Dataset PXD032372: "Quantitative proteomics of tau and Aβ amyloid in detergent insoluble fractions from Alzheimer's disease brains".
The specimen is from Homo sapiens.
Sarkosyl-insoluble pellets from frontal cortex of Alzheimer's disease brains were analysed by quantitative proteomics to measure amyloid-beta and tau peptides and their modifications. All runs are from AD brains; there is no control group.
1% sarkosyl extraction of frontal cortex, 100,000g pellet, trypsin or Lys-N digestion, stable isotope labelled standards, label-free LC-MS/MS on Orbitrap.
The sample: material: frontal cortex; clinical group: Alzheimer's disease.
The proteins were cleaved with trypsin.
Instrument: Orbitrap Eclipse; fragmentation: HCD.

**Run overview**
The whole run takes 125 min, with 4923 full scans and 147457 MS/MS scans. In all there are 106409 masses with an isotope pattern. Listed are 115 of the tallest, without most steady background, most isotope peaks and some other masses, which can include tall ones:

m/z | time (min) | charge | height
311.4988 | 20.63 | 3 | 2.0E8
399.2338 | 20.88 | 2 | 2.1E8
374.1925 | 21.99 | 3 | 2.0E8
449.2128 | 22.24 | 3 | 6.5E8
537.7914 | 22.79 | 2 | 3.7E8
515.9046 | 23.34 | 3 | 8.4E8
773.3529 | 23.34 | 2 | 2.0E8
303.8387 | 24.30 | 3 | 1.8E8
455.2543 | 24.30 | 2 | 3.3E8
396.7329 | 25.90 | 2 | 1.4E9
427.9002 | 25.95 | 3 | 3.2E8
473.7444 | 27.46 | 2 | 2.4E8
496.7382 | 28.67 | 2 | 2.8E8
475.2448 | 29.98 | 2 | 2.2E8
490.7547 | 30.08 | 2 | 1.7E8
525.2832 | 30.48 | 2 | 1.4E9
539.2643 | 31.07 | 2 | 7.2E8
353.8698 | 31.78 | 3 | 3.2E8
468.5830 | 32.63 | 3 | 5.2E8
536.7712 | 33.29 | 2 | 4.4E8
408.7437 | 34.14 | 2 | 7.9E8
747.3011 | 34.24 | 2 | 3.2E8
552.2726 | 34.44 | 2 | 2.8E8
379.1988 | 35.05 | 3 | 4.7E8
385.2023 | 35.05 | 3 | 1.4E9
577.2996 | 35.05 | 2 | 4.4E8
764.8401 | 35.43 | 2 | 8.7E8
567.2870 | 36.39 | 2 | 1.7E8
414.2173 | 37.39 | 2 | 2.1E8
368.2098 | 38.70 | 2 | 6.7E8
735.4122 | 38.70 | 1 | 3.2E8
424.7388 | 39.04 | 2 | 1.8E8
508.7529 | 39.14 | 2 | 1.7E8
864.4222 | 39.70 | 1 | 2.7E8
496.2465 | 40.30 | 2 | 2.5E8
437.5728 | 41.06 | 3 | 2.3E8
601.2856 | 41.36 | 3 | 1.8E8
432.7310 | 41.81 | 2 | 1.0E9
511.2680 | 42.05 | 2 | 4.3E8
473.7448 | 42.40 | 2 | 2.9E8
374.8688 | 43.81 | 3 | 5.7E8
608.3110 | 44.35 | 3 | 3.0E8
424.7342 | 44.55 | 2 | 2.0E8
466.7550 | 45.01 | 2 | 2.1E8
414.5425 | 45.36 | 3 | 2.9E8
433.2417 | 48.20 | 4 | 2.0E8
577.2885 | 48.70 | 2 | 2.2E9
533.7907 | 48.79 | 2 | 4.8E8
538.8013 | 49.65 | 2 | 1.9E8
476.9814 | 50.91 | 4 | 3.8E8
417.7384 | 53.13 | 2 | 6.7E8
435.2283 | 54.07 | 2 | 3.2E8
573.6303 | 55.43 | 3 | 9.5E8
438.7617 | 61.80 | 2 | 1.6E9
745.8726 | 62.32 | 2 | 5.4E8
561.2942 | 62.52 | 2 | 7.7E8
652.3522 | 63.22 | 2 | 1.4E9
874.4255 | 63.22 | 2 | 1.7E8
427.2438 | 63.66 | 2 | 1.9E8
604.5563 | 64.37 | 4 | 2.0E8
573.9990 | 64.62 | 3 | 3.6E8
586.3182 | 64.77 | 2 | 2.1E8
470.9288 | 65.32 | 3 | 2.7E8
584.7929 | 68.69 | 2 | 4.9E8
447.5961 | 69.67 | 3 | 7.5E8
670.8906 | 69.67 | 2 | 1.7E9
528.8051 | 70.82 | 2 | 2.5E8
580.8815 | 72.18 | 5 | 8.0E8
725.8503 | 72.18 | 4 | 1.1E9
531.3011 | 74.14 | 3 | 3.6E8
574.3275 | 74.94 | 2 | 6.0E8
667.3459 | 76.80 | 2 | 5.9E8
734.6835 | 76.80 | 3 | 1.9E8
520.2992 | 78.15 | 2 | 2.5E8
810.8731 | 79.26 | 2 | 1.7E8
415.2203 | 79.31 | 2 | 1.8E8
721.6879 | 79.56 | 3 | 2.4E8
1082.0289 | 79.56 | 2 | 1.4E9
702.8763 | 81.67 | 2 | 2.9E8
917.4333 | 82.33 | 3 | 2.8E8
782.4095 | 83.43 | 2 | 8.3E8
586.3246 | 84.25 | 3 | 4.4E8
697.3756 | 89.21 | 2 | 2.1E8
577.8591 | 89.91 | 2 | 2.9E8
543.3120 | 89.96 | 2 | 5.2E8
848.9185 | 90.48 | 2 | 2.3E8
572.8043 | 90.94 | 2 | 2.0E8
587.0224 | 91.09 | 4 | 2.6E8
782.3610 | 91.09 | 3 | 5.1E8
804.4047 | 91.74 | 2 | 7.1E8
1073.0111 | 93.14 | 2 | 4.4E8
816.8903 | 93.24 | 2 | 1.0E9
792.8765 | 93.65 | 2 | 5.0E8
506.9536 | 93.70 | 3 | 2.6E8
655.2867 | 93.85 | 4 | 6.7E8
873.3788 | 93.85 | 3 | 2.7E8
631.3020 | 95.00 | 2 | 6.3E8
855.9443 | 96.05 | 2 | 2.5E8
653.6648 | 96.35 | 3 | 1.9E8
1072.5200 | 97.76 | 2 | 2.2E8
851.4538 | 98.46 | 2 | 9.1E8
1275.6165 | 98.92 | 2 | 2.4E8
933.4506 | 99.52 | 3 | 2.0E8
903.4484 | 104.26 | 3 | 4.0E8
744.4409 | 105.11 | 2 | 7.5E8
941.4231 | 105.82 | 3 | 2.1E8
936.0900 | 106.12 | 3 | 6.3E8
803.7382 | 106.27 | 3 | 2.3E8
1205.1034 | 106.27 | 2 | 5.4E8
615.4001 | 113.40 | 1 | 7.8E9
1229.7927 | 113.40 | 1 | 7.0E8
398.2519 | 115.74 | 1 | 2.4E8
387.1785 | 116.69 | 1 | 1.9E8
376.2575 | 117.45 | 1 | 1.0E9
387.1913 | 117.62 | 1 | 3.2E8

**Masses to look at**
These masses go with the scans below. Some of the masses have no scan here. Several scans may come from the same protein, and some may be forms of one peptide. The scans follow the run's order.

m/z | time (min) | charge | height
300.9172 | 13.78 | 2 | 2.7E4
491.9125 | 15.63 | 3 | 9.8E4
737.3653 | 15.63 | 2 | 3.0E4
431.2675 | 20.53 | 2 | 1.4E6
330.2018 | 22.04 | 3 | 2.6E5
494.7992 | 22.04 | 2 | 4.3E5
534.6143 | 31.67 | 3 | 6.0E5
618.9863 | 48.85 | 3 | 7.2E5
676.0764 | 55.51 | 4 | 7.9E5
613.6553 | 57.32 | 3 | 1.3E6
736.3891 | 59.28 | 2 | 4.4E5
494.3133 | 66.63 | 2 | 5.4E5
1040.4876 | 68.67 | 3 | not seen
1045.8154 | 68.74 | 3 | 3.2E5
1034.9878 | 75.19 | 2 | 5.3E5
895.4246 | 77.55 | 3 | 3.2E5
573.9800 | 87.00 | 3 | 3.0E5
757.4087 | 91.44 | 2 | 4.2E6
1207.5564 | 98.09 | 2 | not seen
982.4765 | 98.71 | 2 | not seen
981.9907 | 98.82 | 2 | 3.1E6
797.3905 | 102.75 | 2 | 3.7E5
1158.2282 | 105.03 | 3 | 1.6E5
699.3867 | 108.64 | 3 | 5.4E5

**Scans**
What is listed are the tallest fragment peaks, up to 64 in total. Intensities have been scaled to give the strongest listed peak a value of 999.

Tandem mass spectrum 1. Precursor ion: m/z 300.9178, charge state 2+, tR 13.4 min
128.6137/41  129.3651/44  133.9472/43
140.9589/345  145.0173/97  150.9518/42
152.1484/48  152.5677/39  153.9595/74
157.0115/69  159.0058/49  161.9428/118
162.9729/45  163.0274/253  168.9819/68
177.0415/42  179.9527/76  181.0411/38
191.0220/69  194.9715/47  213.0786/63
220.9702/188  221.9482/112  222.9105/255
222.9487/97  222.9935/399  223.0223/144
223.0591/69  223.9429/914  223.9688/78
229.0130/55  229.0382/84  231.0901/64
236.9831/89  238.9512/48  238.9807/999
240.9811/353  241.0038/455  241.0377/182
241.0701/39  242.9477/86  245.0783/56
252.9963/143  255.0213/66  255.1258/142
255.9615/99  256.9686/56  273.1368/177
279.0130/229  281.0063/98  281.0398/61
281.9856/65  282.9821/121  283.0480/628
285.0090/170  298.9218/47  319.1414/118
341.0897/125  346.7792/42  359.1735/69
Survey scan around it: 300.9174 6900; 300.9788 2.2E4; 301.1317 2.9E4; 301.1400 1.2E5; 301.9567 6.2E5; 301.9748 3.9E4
Leading candidate: unidentified

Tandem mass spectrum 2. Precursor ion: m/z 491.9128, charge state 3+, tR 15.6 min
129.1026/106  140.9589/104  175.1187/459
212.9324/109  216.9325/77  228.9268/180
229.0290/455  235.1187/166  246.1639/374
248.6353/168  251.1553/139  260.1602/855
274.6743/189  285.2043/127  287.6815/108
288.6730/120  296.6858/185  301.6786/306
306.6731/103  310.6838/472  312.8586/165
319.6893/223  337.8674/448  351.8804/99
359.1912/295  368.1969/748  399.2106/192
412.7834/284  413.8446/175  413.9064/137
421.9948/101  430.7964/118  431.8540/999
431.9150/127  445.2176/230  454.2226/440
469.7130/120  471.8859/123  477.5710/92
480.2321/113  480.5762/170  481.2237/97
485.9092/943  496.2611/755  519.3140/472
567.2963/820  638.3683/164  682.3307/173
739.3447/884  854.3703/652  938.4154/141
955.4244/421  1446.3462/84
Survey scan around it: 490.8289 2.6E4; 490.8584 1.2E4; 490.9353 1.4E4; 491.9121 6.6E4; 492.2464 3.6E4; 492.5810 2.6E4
Leading candidate: RKPHTN(+0.98)GDAPSHR
Certainty: 99%
Labelled peaks:
| m/z | ion |
|---|---|
| 175.1187 | y1 |
| 235.1187 | internal-PH |
| 248.6353 | y4 2+ |
| 251.1553 | b4-H2O 2+ |
| 260.1602 | b4 2+ |
| 285.2043 | b2 |
| 301.6786 | b5-H2O 2+ |
| 310.6838 | b5 2+ |
| 359.1912 | b6-H2O 2+ |
| 368.1969 | b6 2+ |
| 399.2106 | y3 |
| 445.2176 | b8-H2O 2+ |
| 454.2226 | b8 2+ |
| 481.2237 | b9-NH3 2+ |
| 485.9092 | precursor-H2O 3+ |
| 496.2611 | y4 |
| 519.3140 | b4 |
| 567.2963 | y5 |
| 682.3307 | y6 |
| 739.3447 | y7 |
| 854.3703 | y8 |
| 955.4244 | y9 |

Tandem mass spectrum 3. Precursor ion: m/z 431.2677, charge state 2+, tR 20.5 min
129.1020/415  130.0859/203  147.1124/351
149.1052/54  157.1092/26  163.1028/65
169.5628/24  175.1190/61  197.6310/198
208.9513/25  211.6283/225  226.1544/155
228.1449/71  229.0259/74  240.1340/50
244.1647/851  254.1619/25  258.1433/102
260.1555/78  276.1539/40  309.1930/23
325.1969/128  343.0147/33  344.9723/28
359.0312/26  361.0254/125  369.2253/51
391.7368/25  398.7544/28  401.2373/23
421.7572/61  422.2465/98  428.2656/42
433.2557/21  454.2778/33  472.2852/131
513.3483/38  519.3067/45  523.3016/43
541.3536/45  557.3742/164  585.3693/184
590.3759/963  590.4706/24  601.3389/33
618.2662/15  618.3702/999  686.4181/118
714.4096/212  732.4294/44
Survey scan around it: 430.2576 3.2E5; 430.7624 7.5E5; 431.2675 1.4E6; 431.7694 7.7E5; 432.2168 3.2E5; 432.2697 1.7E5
Leading candidate: RAPPPVPK
Certainty: 99%
Labelled peaks:
| m/z | ion |
|---|---|
| 129.1020 | y1-H2O |
| 130.0859 | y1-NH3 |
| 147.1124 | y1 |
| 211.6283 | b4 2+ |
| 226.1544 | y2-H2O |
| 228.1449 | b2 |
| 244.1647 | y2 |
| 260.1555 | b5 2+ |
| 325.1969 | b3 |
| 422.2465 | b4 |
| 519.3067 | b5 |
| 590.3759 | a6 |
| 601.3389 | b6-NH3 |
| 618.3702 | b6 |

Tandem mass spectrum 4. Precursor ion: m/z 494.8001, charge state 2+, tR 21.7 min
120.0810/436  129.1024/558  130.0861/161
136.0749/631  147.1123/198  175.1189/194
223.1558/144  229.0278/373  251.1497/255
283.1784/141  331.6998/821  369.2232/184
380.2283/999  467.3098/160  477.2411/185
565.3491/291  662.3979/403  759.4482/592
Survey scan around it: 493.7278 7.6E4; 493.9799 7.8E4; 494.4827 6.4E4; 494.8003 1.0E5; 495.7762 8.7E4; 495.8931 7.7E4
Leading candidate: KTPPPVPPR
Certainty: 99%
Labelled peaks:
| m/z | ion |
|---|---|
| 175.1189 | y1 |
| 283.1784 | y5 2+ |
| 331.6998 | y6 2+ |
| 369.2232 | y3 |
| 380.2283 | y7 2+ |
| 565.3491 | y5 |
| 662.3979 | y6 |
| 759.4482 | y7 |

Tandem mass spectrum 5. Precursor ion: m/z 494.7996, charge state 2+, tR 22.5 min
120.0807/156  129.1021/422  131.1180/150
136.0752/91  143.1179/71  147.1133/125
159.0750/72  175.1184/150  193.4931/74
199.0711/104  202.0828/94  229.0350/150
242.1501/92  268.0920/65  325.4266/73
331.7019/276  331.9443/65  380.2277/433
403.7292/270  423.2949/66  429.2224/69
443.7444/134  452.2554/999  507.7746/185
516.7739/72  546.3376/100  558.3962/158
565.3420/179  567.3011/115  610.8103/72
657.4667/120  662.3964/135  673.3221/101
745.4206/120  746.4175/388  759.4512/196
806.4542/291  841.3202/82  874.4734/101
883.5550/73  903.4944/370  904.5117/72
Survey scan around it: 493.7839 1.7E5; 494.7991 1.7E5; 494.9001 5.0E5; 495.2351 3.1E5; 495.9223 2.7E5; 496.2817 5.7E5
The same precursor as scan 4. The peaks in common include scan 4's y1, y5, y6, y6 2+, y7 and y7 2+.
Leading candidate: KTPPPVPPR
Certainty: 98%
Labelled peaks:
| m/z | ion |
|---|---|
| 175.1184 | y1 |
| 331.7019 | y6 2+ |
| 380.2277 | y7 2+ |
| 565.3420 | y5 |
| 662.3964 | y6 |
| 759.4512 | y7 |

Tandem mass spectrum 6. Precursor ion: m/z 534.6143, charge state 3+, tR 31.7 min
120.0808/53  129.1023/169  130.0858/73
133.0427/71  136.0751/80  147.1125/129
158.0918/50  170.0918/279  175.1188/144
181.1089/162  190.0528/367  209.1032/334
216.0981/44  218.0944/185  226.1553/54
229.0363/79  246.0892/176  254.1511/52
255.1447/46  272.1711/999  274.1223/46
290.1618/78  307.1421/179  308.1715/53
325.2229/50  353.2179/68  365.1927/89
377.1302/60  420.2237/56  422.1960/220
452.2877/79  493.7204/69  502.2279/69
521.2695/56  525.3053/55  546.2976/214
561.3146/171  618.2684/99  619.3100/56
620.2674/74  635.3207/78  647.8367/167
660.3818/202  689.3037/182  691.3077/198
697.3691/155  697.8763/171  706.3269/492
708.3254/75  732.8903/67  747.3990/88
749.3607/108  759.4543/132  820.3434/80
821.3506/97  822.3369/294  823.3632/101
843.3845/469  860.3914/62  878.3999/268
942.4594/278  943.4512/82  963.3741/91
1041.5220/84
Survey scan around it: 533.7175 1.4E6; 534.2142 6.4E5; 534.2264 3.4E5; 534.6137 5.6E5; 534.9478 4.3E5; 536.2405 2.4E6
Leading candidate: HAVGPVVVHC(+57.02)SAGVGR
Certainty: 99%
Labelled peaks:
| m/z | ion |
|---|---|
| 133.0427 | C(cam) immonium |
| 158.0918 | y1-NH3 |
| 175.1188 | y1 |
| 181.1089 | a2 |
| 209.1032 | b2 |
| 216.0981 | internal-SAG |
| 254.1511 | internal-VGP |
| 290.1618 | b3-H2O |
| 308.1715 | b3 |
| 353.2179 | internal-VGPV |
| 365.1927 | b4 |
| 422.1960 | y8 2+ |
| 521.2695 | y10 2+ |
| 546.2976 | y6 |
| 561.3146 | b6 |
| 647.8367 | y13 2+ |
| 660.3818 | b7 |
| 689.3037 | y7-NH3 |
| 697.3691 | y14 2+ |
| 697.8763 | y14 2+ isotope |
| 706.3269 | y7 |
| 732.8903 | y15 2+ |
| 759.4543 | b8 |
| 843.3845 | y8 |
| 942.4594 | y9 |
| 1041.5220 | y10 |

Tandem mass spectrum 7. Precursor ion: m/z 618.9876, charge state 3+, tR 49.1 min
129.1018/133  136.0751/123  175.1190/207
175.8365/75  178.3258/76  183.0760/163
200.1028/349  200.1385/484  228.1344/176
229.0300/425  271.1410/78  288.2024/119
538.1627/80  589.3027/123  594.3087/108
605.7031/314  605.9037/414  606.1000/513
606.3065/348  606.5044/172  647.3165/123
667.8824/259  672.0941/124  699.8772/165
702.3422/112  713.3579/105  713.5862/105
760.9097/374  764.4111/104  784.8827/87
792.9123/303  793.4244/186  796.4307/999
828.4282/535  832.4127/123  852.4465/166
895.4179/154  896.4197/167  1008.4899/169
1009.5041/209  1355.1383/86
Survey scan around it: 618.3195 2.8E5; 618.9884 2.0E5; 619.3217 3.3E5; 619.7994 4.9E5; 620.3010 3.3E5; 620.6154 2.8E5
Leading candidate: AQAGEGVRPSPM(+15.99)QLELR
Certainty: 90%
Labelled peaks:
| m/z | ion |
|---|---|
| 175.1190 | y1 |
| 183.0760 | b2-NH3 |
| 200.1028 | b2 |
| 271.1410 | b3 |
| 288.2024 | y2 |
| 667.8824 | y12-CH4SO 2+ |
| 699.8772 | y12 2+ |
| 760.9097 | y14-CH4SO 2+ |
| 764.4111 | y13 2+ |
| 792.9123 | y14 2+ |
| 796.4307 | y15-CH4SO 2+ |
| 828.4282 | y15 2+ |
| 832.4127 | b16-NH3 2+ |

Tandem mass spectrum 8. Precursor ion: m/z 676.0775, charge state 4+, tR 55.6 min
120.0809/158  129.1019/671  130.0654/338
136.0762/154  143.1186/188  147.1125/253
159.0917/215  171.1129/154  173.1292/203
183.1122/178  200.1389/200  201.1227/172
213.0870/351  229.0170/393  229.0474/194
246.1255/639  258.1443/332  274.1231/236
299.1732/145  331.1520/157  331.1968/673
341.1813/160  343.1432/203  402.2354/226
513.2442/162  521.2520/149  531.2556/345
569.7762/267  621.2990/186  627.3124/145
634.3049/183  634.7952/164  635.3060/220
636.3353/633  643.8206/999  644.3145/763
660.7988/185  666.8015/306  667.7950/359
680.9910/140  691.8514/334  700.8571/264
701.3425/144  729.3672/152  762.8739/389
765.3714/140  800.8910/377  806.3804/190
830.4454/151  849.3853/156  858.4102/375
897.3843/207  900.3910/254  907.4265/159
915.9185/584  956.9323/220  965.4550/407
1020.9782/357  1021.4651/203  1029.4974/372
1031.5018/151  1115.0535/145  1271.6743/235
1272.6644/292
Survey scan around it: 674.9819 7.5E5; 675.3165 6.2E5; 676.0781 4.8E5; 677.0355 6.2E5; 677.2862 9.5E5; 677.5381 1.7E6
Leading candidate: C(+57.02)LSIGIQVDDAEEPDKTGENKAPSK
Certainty: 99%
Labelled peaks:
| m/z | ion |
|---|---|
| 129.1019 | y1-H2O |
| 147.1125 | y1 |
| 246.1255 | a2 |
| 258.1443 | internal-SIG |
| 274.1231 | b2 |
| 299.1732 | internal-GIQ |
| 331.1968 | y3 |
| 341.1813 | internal-PDK |
| 343.1432 | b3-H2O |
| 402.2354 | y4 |
| 513.2442 | b5-H2O |
| 531.2556 | b5 |
| 636.3353 | y12 2+ |
| 691.8514 | y13-H2O 2+ |
| 700.8571 | y13 2+ |
| 765.3714 | y14 2+ |
| 800.8910 | y15 2+ |
| 830.4454 | y8 |
| 858.4102 | y16 2+ |
| 915.9185 | y17 2+ |
| 956.9323 | y18-NH3 2+ |
| 965.4550 | y18 2+ |
| 1020.9782 | y19-NH3 2+ |
| 1029.4974 | y19 2+ |
| 1271.6743 | y12 |

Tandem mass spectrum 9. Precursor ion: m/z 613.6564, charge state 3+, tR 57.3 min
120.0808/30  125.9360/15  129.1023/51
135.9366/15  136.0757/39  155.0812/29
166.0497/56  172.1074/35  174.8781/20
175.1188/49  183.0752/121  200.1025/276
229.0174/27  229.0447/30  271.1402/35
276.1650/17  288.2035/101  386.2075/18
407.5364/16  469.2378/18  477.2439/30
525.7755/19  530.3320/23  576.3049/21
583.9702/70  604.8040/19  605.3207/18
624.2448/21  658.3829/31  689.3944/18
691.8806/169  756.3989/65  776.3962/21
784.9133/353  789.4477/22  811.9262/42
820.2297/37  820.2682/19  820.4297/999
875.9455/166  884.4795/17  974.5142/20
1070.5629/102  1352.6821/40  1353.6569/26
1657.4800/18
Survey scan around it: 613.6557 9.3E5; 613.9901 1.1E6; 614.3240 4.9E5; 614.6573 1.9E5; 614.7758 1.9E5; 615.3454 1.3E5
Relative to scan 7, this peptide measures about 15.99 Da lighter. Recurring here: scan 7's b2, b3, y1 and y2. Shifted by that mass, divided by the ion's charge: scan 7's y12 2+ to 691.8806, y13 2+ to 756.3989, y14 2+ to 784.9133, y15 2+ to 820.4297.
Leading candidate: AQAGEGVRPSPMQLELR
Certainty: 99%
Labelled peaks:
| m/z | ion |
|---|---|
| 172.1074 | a2 |
| 175.1188 | y1 |
| 183.0752 | b2-NH3 |
| 200.1025 | b2 |
| 271.1402 | b3 |
| 288.2035 | y2 |
| 386.2075 | y6-H2O 2+ |
| 477.2439 | b10 2+ |
| 525.7755 | b11 2+ |
| 530.3320 | y4 |
| 605.3207 | y10-NH3 2+ |
| 658.3829 | y5 |
| 691.8806 | y12 2+ |
| 756.3989 | y13 2+ |
| 784.9133 | y14 2+ |
| 811.9262 | y15-NH3 2+ |
| 820.4297 | y15 2+ |
| 875.9455 | y16-NH3 2+ |
| 1070.5629 | y9 |

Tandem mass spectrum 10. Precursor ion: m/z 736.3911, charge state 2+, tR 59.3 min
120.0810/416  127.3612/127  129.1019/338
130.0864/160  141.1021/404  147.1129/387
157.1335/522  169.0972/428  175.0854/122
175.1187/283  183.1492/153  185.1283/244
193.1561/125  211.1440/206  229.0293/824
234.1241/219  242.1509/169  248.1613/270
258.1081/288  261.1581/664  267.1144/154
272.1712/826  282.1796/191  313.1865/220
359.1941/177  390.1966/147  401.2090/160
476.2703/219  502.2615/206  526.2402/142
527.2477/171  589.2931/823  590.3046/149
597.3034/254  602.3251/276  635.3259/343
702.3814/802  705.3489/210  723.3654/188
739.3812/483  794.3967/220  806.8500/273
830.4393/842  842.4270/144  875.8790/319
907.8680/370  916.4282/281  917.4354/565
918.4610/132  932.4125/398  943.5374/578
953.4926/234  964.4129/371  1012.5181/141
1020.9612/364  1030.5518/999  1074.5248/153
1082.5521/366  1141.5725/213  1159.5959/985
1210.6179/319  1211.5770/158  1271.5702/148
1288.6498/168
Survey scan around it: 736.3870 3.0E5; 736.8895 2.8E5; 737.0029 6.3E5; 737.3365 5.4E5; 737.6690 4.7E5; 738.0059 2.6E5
Leading candidate: ALQESLQLSTEPR
Certainty: 99%
Labelled peaks:
| m/z | ion |
|---|---|
| 157.1335 | a2 |
| 175.1187 | y1 |
| 185.1283 | b2 |
| 272.1712 | y2 |
| 313.1865 | b3 |
| 502.2615 | y4 |
| 589.2931 | y5 |
| 635.3259 | y11-H2O 2+ |
| 702.3814 | y6 |
| 830.4393 | y7 |
| 953.4926 | b9-NH3 |
| 1030.5518 | y9 |
| 1159.5959 | y10 |

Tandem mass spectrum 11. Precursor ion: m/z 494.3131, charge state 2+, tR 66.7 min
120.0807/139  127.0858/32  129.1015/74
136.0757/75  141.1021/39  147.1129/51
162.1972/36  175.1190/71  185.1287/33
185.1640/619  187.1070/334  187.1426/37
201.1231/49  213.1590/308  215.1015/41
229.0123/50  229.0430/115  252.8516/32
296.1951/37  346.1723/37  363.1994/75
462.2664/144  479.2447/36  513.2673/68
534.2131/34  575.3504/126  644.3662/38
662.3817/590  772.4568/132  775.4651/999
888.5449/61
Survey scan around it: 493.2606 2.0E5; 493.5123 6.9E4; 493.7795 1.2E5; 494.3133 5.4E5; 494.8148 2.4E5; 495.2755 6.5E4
Leading candidate: VILSLVSTR
Certainty: 99%
Labelled peaks:
| m/z | ion |
|---|---|
| 175.1190 | y1 |
| 185.1640 | a2 |
| 187.1070 | internal-VS |
| 201.1231 | internal-LS |
| 213.1590 | b2 |
| 346.1723 | y3-NH3 |
| 363.1994 | y3 |
| 462.2664 | y4 |
| 575.3504 | y5 |
| 644.3662 | y6-H2O |
| 662.3817 | y6 |
| 775.4651 | y7 |
| 888.5449 | y8 |

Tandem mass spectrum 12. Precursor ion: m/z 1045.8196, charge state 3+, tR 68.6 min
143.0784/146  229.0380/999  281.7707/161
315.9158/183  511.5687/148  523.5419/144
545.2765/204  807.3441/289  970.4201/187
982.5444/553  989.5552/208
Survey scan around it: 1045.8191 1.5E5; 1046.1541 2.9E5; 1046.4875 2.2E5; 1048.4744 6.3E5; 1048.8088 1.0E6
Leading candidate: TTTKPFISITAQSSTESAQDAYM(+15.99)DGQGQR
Certainty: 60%
Labelled peaks:
| m/z | ion |
|---|---|
| 545.2765 | y5 |
| 807.3441 | y7 |
| 970.4201 | y8 |
| 989.5552 | b9 |

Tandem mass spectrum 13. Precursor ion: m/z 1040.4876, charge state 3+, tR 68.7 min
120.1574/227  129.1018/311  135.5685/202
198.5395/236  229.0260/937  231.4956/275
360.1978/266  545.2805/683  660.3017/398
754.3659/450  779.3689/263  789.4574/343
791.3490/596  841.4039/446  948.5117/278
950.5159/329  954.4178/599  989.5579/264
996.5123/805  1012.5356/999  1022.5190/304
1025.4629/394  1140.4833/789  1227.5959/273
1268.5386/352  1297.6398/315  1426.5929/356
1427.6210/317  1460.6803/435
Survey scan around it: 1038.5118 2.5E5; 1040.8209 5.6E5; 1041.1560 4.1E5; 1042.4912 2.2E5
Leading candidate: TTTKPFISITAQSSTESAQDAYMDGQGQR
Certainty: 90%
Labelled peaks:
| m/z | ion |
|---|---|
| 360.1978 | y3 |
| 545.2805 | y5 |
| 660.3017 | y6 |
| 789.4574 | b7 |
| 791.3490 | y7 |
| 954.4178 | y8 |
| 989.5579 | b9 |
| 1025.4629 | y9 |
| 1140.4833 | y10 |
| 1268.5386 | y11 |
| 1426.5929 | y13 |

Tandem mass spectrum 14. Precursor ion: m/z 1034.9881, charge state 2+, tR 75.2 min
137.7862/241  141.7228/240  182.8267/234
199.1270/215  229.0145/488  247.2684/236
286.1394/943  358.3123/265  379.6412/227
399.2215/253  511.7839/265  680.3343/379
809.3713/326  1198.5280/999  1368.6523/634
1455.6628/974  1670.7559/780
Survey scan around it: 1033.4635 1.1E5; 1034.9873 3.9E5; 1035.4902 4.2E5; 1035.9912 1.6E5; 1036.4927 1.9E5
Leading candidate: GDIISQSGLSNSTESLDSMK
Certainty: 90%
Labelled peaks:
| m/z | ion |
|---|---|
| 286.1394 | b3 |
| 399.2215 | b4 |
| 680.3343 | y6 |
| 809.3713 | y7 |
| 1198.5280 | y11 |
| 1455.6628 | y14 |
| 1670.7559 | y16 |

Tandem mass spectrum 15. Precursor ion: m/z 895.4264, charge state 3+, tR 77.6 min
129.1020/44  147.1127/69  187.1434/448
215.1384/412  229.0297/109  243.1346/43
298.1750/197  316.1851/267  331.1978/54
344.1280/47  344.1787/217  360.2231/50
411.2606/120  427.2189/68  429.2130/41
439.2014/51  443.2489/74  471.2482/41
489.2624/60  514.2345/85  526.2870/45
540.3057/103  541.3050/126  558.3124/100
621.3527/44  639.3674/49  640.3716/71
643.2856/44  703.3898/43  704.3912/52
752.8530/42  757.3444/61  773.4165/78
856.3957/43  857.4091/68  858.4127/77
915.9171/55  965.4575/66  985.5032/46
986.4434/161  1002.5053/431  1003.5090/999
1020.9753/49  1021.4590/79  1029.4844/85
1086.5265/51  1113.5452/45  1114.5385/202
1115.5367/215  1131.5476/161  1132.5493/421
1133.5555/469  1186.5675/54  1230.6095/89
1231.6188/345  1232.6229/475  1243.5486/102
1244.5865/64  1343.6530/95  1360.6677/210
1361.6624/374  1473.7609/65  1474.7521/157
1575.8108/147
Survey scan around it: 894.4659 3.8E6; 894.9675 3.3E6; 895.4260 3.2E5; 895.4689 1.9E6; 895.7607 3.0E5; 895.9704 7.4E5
Leading candidate: C(+39.99)LSIGIQVDDAEEPDKTGENKAPSK
Certainty: 40%
Labelled peaks:
| m/z | ion |
|---|---|
| 129.1020 | y1-H2O |
| 147.1127 | y1 |
| 331.1978 | y3 |
| 344.1280 | b3 |
| 439.2014 | b4-H2O |
| 514.2345 | b5 |
| 773.4165 | y7 |
| 858.4127 | y16 2+ |
| 915.9171 | y17 2+ |
| 965.4575 | y18 2+ |
| 1029.4844 | y19 2+ |
| 1114.5385 | y21 2+ |

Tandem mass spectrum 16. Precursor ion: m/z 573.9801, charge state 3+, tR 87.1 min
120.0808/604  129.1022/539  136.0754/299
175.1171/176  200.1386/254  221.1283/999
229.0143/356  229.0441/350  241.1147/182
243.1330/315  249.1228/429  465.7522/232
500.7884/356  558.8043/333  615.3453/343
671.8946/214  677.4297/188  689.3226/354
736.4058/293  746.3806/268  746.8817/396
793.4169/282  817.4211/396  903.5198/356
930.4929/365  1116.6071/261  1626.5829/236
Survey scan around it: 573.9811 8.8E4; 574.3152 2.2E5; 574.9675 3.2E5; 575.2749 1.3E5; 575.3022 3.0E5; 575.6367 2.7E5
Leading candidate: TFELISVIKEEAANR
Certainty: 99%
Labelled peaks:
| m/z | ion |
|---|---|
| 120.0808 | F immonium |
| 175.1171 | y1 |
| 221.1283 | a2 |
| 243.1330 | internal-EL |
| 249.1228 | b2 |
| 465.7522 | y8 2+ |
| 558.8043 | y10 2+ |
| 615.3453 | y11 2+ |
| 671.8946 | y12 2+ |
| 689.3226 | y6 |
| 736.4058 | y13 2+ |
| 817.4211 | y7 |
| 903.5198 | b8 |
| 930.4929 | y8 |
| 1116.6071 | y10 |

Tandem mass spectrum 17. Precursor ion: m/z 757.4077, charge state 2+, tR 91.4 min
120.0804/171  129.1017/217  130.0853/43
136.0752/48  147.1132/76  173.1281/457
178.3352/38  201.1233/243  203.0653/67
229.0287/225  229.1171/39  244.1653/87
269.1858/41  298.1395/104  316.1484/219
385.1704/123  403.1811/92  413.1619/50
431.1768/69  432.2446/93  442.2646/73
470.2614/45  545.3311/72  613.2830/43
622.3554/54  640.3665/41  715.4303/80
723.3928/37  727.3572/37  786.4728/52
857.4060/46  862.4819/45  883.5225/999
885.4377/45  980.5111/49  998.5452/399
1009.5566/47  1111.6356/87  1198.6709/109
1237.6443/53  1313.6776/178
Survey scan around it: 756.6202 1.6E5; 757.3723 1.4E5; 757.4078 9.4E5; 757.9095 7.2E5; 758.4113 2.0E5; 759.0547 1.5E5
Leading candidate: SLDSLDPAGLLTSPK
Certainty: 99%
Labelled peaks:
| m/z | ion |
|---|---|
| 129.1017 | y1-H2O |
| 130.0853 | y1-NH3 |
| 147.1132 | y1 |
| 173.1281 | a2 |
| 201.1233 | b2 |
| 203.0653 | internal-DS |
| 229.1171 | internal-LD |
| 244.1653 | y2 |
| 298.1395 | b3-H2O |
| 316.1484 | b3 |
| 385.1704 | b4-H2O |
| 403.1811 | b4 |
| 431.1768 | internal-DSLD |
| 432.2446 | y4 |
| 442.2646 | y9 2+ |
| 545.3311 | y5 |
| 613.2830 | b6-H2O |
| 715.4303 | y7 |
| 786.4728 | y8 |
| 883.5225 | y9 |
| 998.5452 | y10 |
| 1111.6356 | y11 |
| 1198.6709 | y12 |
| 1313.6776 | y13 |

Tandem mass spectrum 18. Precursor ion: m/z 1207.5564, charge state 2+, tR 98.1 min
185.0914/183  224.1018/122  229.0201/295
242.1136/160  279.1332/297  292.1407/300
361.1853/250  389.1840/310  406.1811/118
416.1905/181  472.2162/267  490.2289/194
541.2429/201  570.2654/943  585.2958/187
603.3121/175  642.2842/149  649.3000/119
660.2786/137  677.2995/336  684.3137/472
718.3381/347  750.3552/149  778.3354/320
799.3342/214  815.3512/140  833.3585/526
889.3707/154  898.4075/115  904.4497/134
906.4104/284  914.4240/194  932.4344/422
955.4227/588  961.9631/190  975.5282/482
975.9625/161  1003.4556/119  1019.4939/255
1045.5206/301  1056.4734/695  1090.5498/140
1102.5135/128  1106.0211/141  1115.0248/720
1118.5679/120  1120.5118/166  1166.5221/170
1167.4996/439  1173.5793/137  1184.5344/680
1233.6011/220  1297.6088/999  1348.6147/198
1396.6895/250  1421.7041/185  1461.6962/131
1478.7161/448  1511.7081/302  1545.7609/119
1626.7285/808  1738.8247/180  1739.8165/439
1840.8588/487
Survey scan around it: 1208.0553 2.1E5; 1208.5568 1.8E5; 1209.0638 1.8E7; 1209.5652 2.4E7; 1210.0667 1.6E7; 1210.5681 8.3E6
Leading candidate: NSFQAEC(+57.02)VGPFSDPLASSTFPR
Certainty: 60%
Labelled peaks:
| m/z | ion |
|---|---|
| 677.2995 | b6 |
| 975.5282 | y9 |
| 1090.5498 | y10 |
| 1421.7041 | y13 |
| 1461.6962 | y14-NH3 |
| 1478.7161 | y14 |

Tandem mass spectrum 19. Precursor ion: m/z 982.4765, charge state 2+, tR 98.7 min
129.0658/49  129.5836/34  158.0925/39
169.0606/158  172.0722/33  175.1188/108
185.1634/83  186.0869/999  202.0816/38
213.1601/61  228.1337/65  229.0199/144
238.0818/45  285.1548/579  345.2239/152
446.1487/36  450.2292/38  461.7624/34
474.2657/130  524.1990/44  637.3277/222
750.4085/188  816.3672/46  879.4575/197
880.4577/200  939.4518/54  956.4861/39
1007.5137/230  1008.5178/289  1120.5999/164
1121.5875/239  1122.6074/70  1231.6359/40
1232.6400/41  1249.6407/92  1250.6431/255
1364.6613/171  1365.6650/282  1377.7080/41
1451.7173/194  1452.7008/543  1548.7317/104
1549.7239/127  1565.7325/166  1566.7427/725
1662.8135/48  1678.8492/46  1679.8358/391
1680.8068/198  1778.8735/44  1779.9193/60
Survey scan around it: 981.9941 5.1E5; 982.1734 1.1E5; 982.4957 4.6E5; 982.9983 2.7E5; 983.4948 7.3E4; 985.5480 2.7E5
Leading candidate: GQVLN(+0.98)SDELQELYEGLR
Certainty: 90%
Labelled peaks:
| m/z | ion |
|---|---|
| 158.0925 | a2 |
| 169.0606 | b2-NH3 |
| 175.1188 | y1 |
| 185.1634 | internal-VL-CO |
| 186.0869 | b2 |
| 213.1601 | internal-VL |
| 228.1337 | internal-QV |
| 285.1548 | b3 |
| 345.2239 | y3 |
| 474.2657 | y4 |
| 637.3277 | y5 |
| 750.4085 | y6 |
| 879.4575 | y7 |
| 880.4577 | y7 isotope |
| 939.4518 | b9-H2O |
| 1007.5137 | y8 |
| 1008.5178 | y8 isotope |
| 1120.5999 | y9 |
| 1231.6359 | y10-H2O |
| 1232.6400 | y10-H2O isotope |
| 1249.6407 | y10 |
| 1364.6613 | y11 |
| 1365.6650 | y11 isotope |
| 1451.7173 | y12 |
| 1548.7317 | y13-H2O |
| 1549.7239 | y13-H2O isotope |
| 1566.7427 | y13 |
| 1778.8735 | y15 |

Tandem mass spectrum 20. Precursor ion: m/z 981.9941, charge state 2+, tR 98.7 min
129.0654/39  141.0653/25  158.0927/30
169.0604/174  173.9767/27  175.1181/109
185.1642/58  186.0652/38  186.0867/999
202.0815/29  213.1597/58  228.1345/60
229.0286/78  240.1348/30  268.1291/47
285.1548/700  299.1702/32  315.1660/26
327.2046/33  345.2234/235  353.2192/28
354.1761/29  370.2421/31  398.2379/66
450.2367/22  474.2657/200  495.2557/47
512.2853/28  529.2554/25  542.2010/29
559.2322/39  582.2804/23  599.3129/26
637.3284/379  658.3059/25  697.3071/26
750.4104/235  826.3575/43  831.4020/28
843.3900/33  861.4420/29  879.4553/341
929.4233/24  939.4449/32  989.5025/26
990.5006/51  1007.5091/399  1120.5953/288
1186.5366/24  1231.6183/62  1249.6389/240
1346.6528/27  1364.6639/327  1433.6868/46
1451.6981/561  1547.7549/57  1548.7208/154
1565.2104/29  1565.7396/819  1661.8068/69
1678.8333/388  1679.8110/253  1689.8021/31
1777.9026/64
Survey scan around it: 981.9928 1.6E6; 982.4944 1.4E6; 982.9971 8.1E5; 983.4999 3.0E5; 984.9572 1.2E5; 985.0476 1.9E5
Against scan 19, the neutral mass is about 0.96 Da lighter. The peaks in common include scan 19's y5, y6, y7, y8, y9, y10, y11 and y12. Moved by the same mass: that scan's y15 to 1777.9026.
Leading candidate: GQVLNSDELQELYEGLR
Certainty: 99%
Labelled peaks:
| m/z | ion |
|---|---|
| 158.0927 | a2 |
| 169.0604 | b2-NH3 |
| 175.1181 | y1 |
| 185.1642 | internal-VL-CO |
| 186.0867 | b2 |
| 202.0815 | internal-NS |
| 213.1597 | internal-VL |
| 228.1345 | internal-QV |
| 268.1291 | b3-NH3 |
| 285.1548 | b3 |
| 315.1660 | internal-LNS |
| 327.2046 | internal-VLN |
| 345.2234 | y3 |
| 370.2421 | a4 |
| 398.2379 | b4 |
| 474.2657 | y4 |
| 495.2557 | b5-NH3 |
| 512.2853 | b5 |
| 582.2804 | b6-NH3 |
| 599.3129 | b6 |
| 637.3284 | y5 |
| 697.3071 | b7-NH3 |
| 750.4104 | y6 |
| 826.3575 | b8-NH3 |
| 831.4020 | y14-NH3 2+ |
| 861.4420 | y7-H2O |
| 879.4553 | y7 |
| 939.4449 | b9-NH3 |
| 989.5025 | y8-H2O |
| 1007.5091 | y8 |
| 1120.5953 | y9 |
| 1231.6183 | y10-H2O |
| 1249.6389 | y10 |
| 1346.6528 | y11-H2O |
| 1364.6639 | y11 |
| 1433.6868 | y12-H2O |
| 1451.6981 | y12 |
| 1548.7208 | y13-NH3 |
| 1565.7396 | y13 |
| 1661.8068 | y14-NH3 |
| 1678.8333 | y14 |
| 1777.9026 | y15 |

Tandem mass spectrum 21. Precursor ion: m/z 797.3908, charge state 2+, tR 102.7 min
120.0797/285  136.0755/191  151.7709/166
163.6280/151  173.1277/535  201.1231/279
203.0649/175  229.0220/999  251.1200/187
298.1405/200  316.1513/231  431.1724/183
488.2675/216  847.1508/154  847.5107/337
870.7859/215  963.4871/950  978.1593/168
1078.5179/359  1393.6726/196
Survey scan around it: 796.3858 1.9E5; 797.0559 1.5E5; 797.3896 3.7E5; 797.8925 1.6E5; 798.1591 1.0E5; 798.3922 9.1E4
Compared with scan 17, this peptide measures about 79.97 Da heavier. Shared peaks include scan 17's b2 and b3. Shifted by that mass: scan 17's y9 to 963.4871, y10 to 1078.5179, y13 to 1393.6726.
Leading candidate: SLDSLDPAGLLTS(+79.97)PK
Certainty: 70%
Other candidates: SLDSLDPAGLLT(+79.97)SPK, probability 15%
Labelled peaks, assuming the first:
| m/z | ion |
|---|---|
| 173.1277 | a2 |
| 201.1231 | b2 |
| 203.0649 | internal-DS |
| 298.1405 | b3-H2O |
| 316.1513 | b3 |
| 963.4871 | y9 |
| 1078.5179 | y10 |
| 1393.6726 | y13 |

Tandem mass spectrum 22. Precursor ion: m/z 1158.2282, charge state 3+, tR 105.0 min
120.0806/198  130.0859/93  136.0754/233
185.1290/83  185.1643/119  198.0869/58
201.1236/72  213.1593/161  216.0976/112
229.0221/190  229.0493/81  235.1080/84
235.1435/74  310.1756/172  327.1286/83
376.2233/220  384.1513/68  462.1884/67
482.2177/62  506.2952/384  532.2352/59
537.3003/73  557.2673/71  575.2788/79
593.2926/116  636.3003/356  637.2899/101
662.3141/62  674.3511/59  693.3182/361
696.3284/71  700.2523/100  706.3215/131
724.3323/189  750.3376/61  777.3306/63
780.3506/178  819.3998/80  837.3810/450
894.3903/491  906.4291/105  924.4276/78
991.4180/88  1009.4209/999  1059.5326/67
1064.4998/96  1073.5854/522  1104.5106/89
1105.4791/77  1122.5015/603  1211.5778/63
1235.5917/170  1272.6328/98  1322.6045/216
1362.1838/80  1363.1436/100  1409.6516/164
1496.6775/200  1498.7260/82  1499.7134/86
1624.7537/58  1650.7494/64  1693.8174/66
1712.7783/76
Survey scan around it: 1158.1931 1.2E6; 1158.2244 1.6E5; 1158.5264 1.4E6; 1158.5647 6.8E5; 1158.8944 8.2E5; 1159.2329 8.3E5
Leading candidate: LVYVC(+57.02)DPVLGDKWDGEGSM(+15.99)YVPEDLLPVYK
Certainty: 60%
Labelled peaks:
| m/z | ion |
|---|---|
| 130.0859 | y1-NH3 |
| 136.0754 | Y immonium |
| 185.1643 | a2 |
| 213.1593 | b2 |
| 310.1756 | y2 |
| 376.2233 | b3 |
| 506.2952 | y4 |
| 537.3003 | y9 2+ |
| 750.3376 | b6 |
| 1073.5854 | y9 |
| 1362.1838 | y24 2+ |
| 1499.7134 | y26 2+ |
Likely interfering peptide: LAYSSAMLSSAESSLDFSQSSSLLNGGSGPGGDYK [z=3] - b2 185.1290, b6 593.2926, y6 636.3003, y7 693.3182, b7 724.3323, y8 780.3506, y10 894.3903

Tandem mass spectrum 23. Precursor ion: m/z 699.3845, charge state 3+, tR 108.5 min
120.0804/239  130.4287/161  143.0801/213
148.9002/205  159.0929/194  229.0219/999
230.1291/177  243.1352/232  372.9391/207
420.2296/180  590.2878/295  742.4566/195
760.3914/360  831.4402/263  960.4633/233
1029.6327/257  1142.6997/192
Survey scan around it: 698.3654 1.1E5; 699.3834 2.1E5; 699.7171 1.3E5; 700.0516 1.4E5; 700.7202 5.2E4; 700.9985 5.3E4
Leading candidate: AAAEAALAAVLALEAGLSAEQR
Certainty: 60%
Labelled peaks:
| m/z | ion |
|---|---|
| 143.0801 | b2 |
| 590.2878 | y5 |
| 760.3914 | y7 |
| 831.4402 | y8 |
| 960.4633 | y9 |

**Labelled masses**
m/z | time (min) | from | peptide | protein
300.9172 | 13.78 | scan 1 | no label | -
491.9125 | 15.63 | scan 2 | RKPHTN(+0.98)GDAPSHR | TBC1D15
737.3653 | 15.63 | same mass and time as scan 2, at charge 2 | RKPHTN(+0.98)GDAPSHR | TBC1D15
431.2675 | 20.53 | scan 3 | RAPPPVPK | DLGAP1
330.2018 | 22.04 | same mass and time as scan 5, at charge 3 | KTPPPVPPR | DLGAP1 (or a close relative)
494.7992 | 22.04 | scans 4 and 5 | KTPPPVPPR | DLGAP1 (or a close relative)
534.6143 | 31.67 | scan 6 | HAVGPVVVHC(+57.02)SAGVGR | PTPRZ1
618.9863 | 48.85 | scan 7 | AQAGEGVRPSPM(+15.99)QLELR | PDXK
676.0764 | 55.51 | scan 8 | C(+57.02)LSIGIQVDDAEEPDKTGENKAPSK | DLGAP1
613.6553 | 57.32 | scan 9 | AQAGEGVRPSPMQLELR | PDXK
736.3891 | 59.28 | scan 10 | ALQESLQLSTEPR | ANKRD13D
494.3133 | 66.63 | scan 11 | VILSLVSTR | PTPRZ1
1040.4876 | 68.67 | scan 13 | TTTKPFISITAQSSTESAQDAYMDGQGQR | DLGAP1
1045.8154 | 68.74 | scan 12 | TTTKPFISITAQSSTESAQDAYM(+15.99)DGQGQR (uncertain) | DLGAP1, if the peptide is right
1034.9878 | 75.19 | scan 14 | GDIISQSGLSNSTESLDSMK | DLGAP1
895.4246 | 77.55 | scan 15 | C(+39.99)LSIGIQVDDAEEPDKTGENKAPSK (only a guess) | DLGAP1, if the peptide is right
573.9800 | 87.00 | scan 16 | TFELISVIKEEAANR | PTPRZ1
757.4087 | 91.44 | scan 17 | SLDSLDPAGLLTSPK | DLGAP1
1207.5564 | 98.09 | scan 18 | NSFQAEC(+57.02)VGPFSDPLASSTFPR (uncertain) | DLGAP1, if the peptide is right
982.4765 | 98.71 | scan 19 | GQVLN(+0.98)SDELQELYEGLR | PDXK
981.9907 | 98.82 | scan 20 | GQVLNSDELQELYEGLR | PDXK
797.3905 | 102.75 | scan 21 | SLDSLDPAGLLTS(+79.97)PK (site uncertain) | DLGAP1
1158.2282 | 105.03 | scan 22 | LVYVC(+57.02)DPVLGDKWDGEGSM(+15.99)YVPEDLLPVYK (uncertain) | PDXK, if the peptide is right
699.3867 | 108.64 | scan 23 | AAAEAALAAVLALEAGLSAEQR (uncertain) | CARNS1, if the peptide is right

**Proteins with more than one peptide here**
- Scans 3, 4, 5, 8, 13, 14, 17 and 21: 6 peptides of Disks large-associated protein 1 (DLGAP1, O14490). These scans cover residues 419-433, 540-597, 649-673 and 911-918 of its 977 residues. 1 of the peptides could also come from a close relative. Scans 12, 15 and 18 may belong here too.
- Scans 6, 11 and 16: 3 peptides of Receptor-type tyrosine-protein phosphatase zeta (PTPRZ1, P23471). These scans cover residues 1924-1939, 2201-2215 and 2278-2286 of its 2315 residues.
- Scans 7, 9, 19 and 20: 2 peptides of Pyridoxal kinase (PDXK, O00764). These scans cover residues 54-70 and 276-292 of its 312 residues. Scan 22 may belong here too.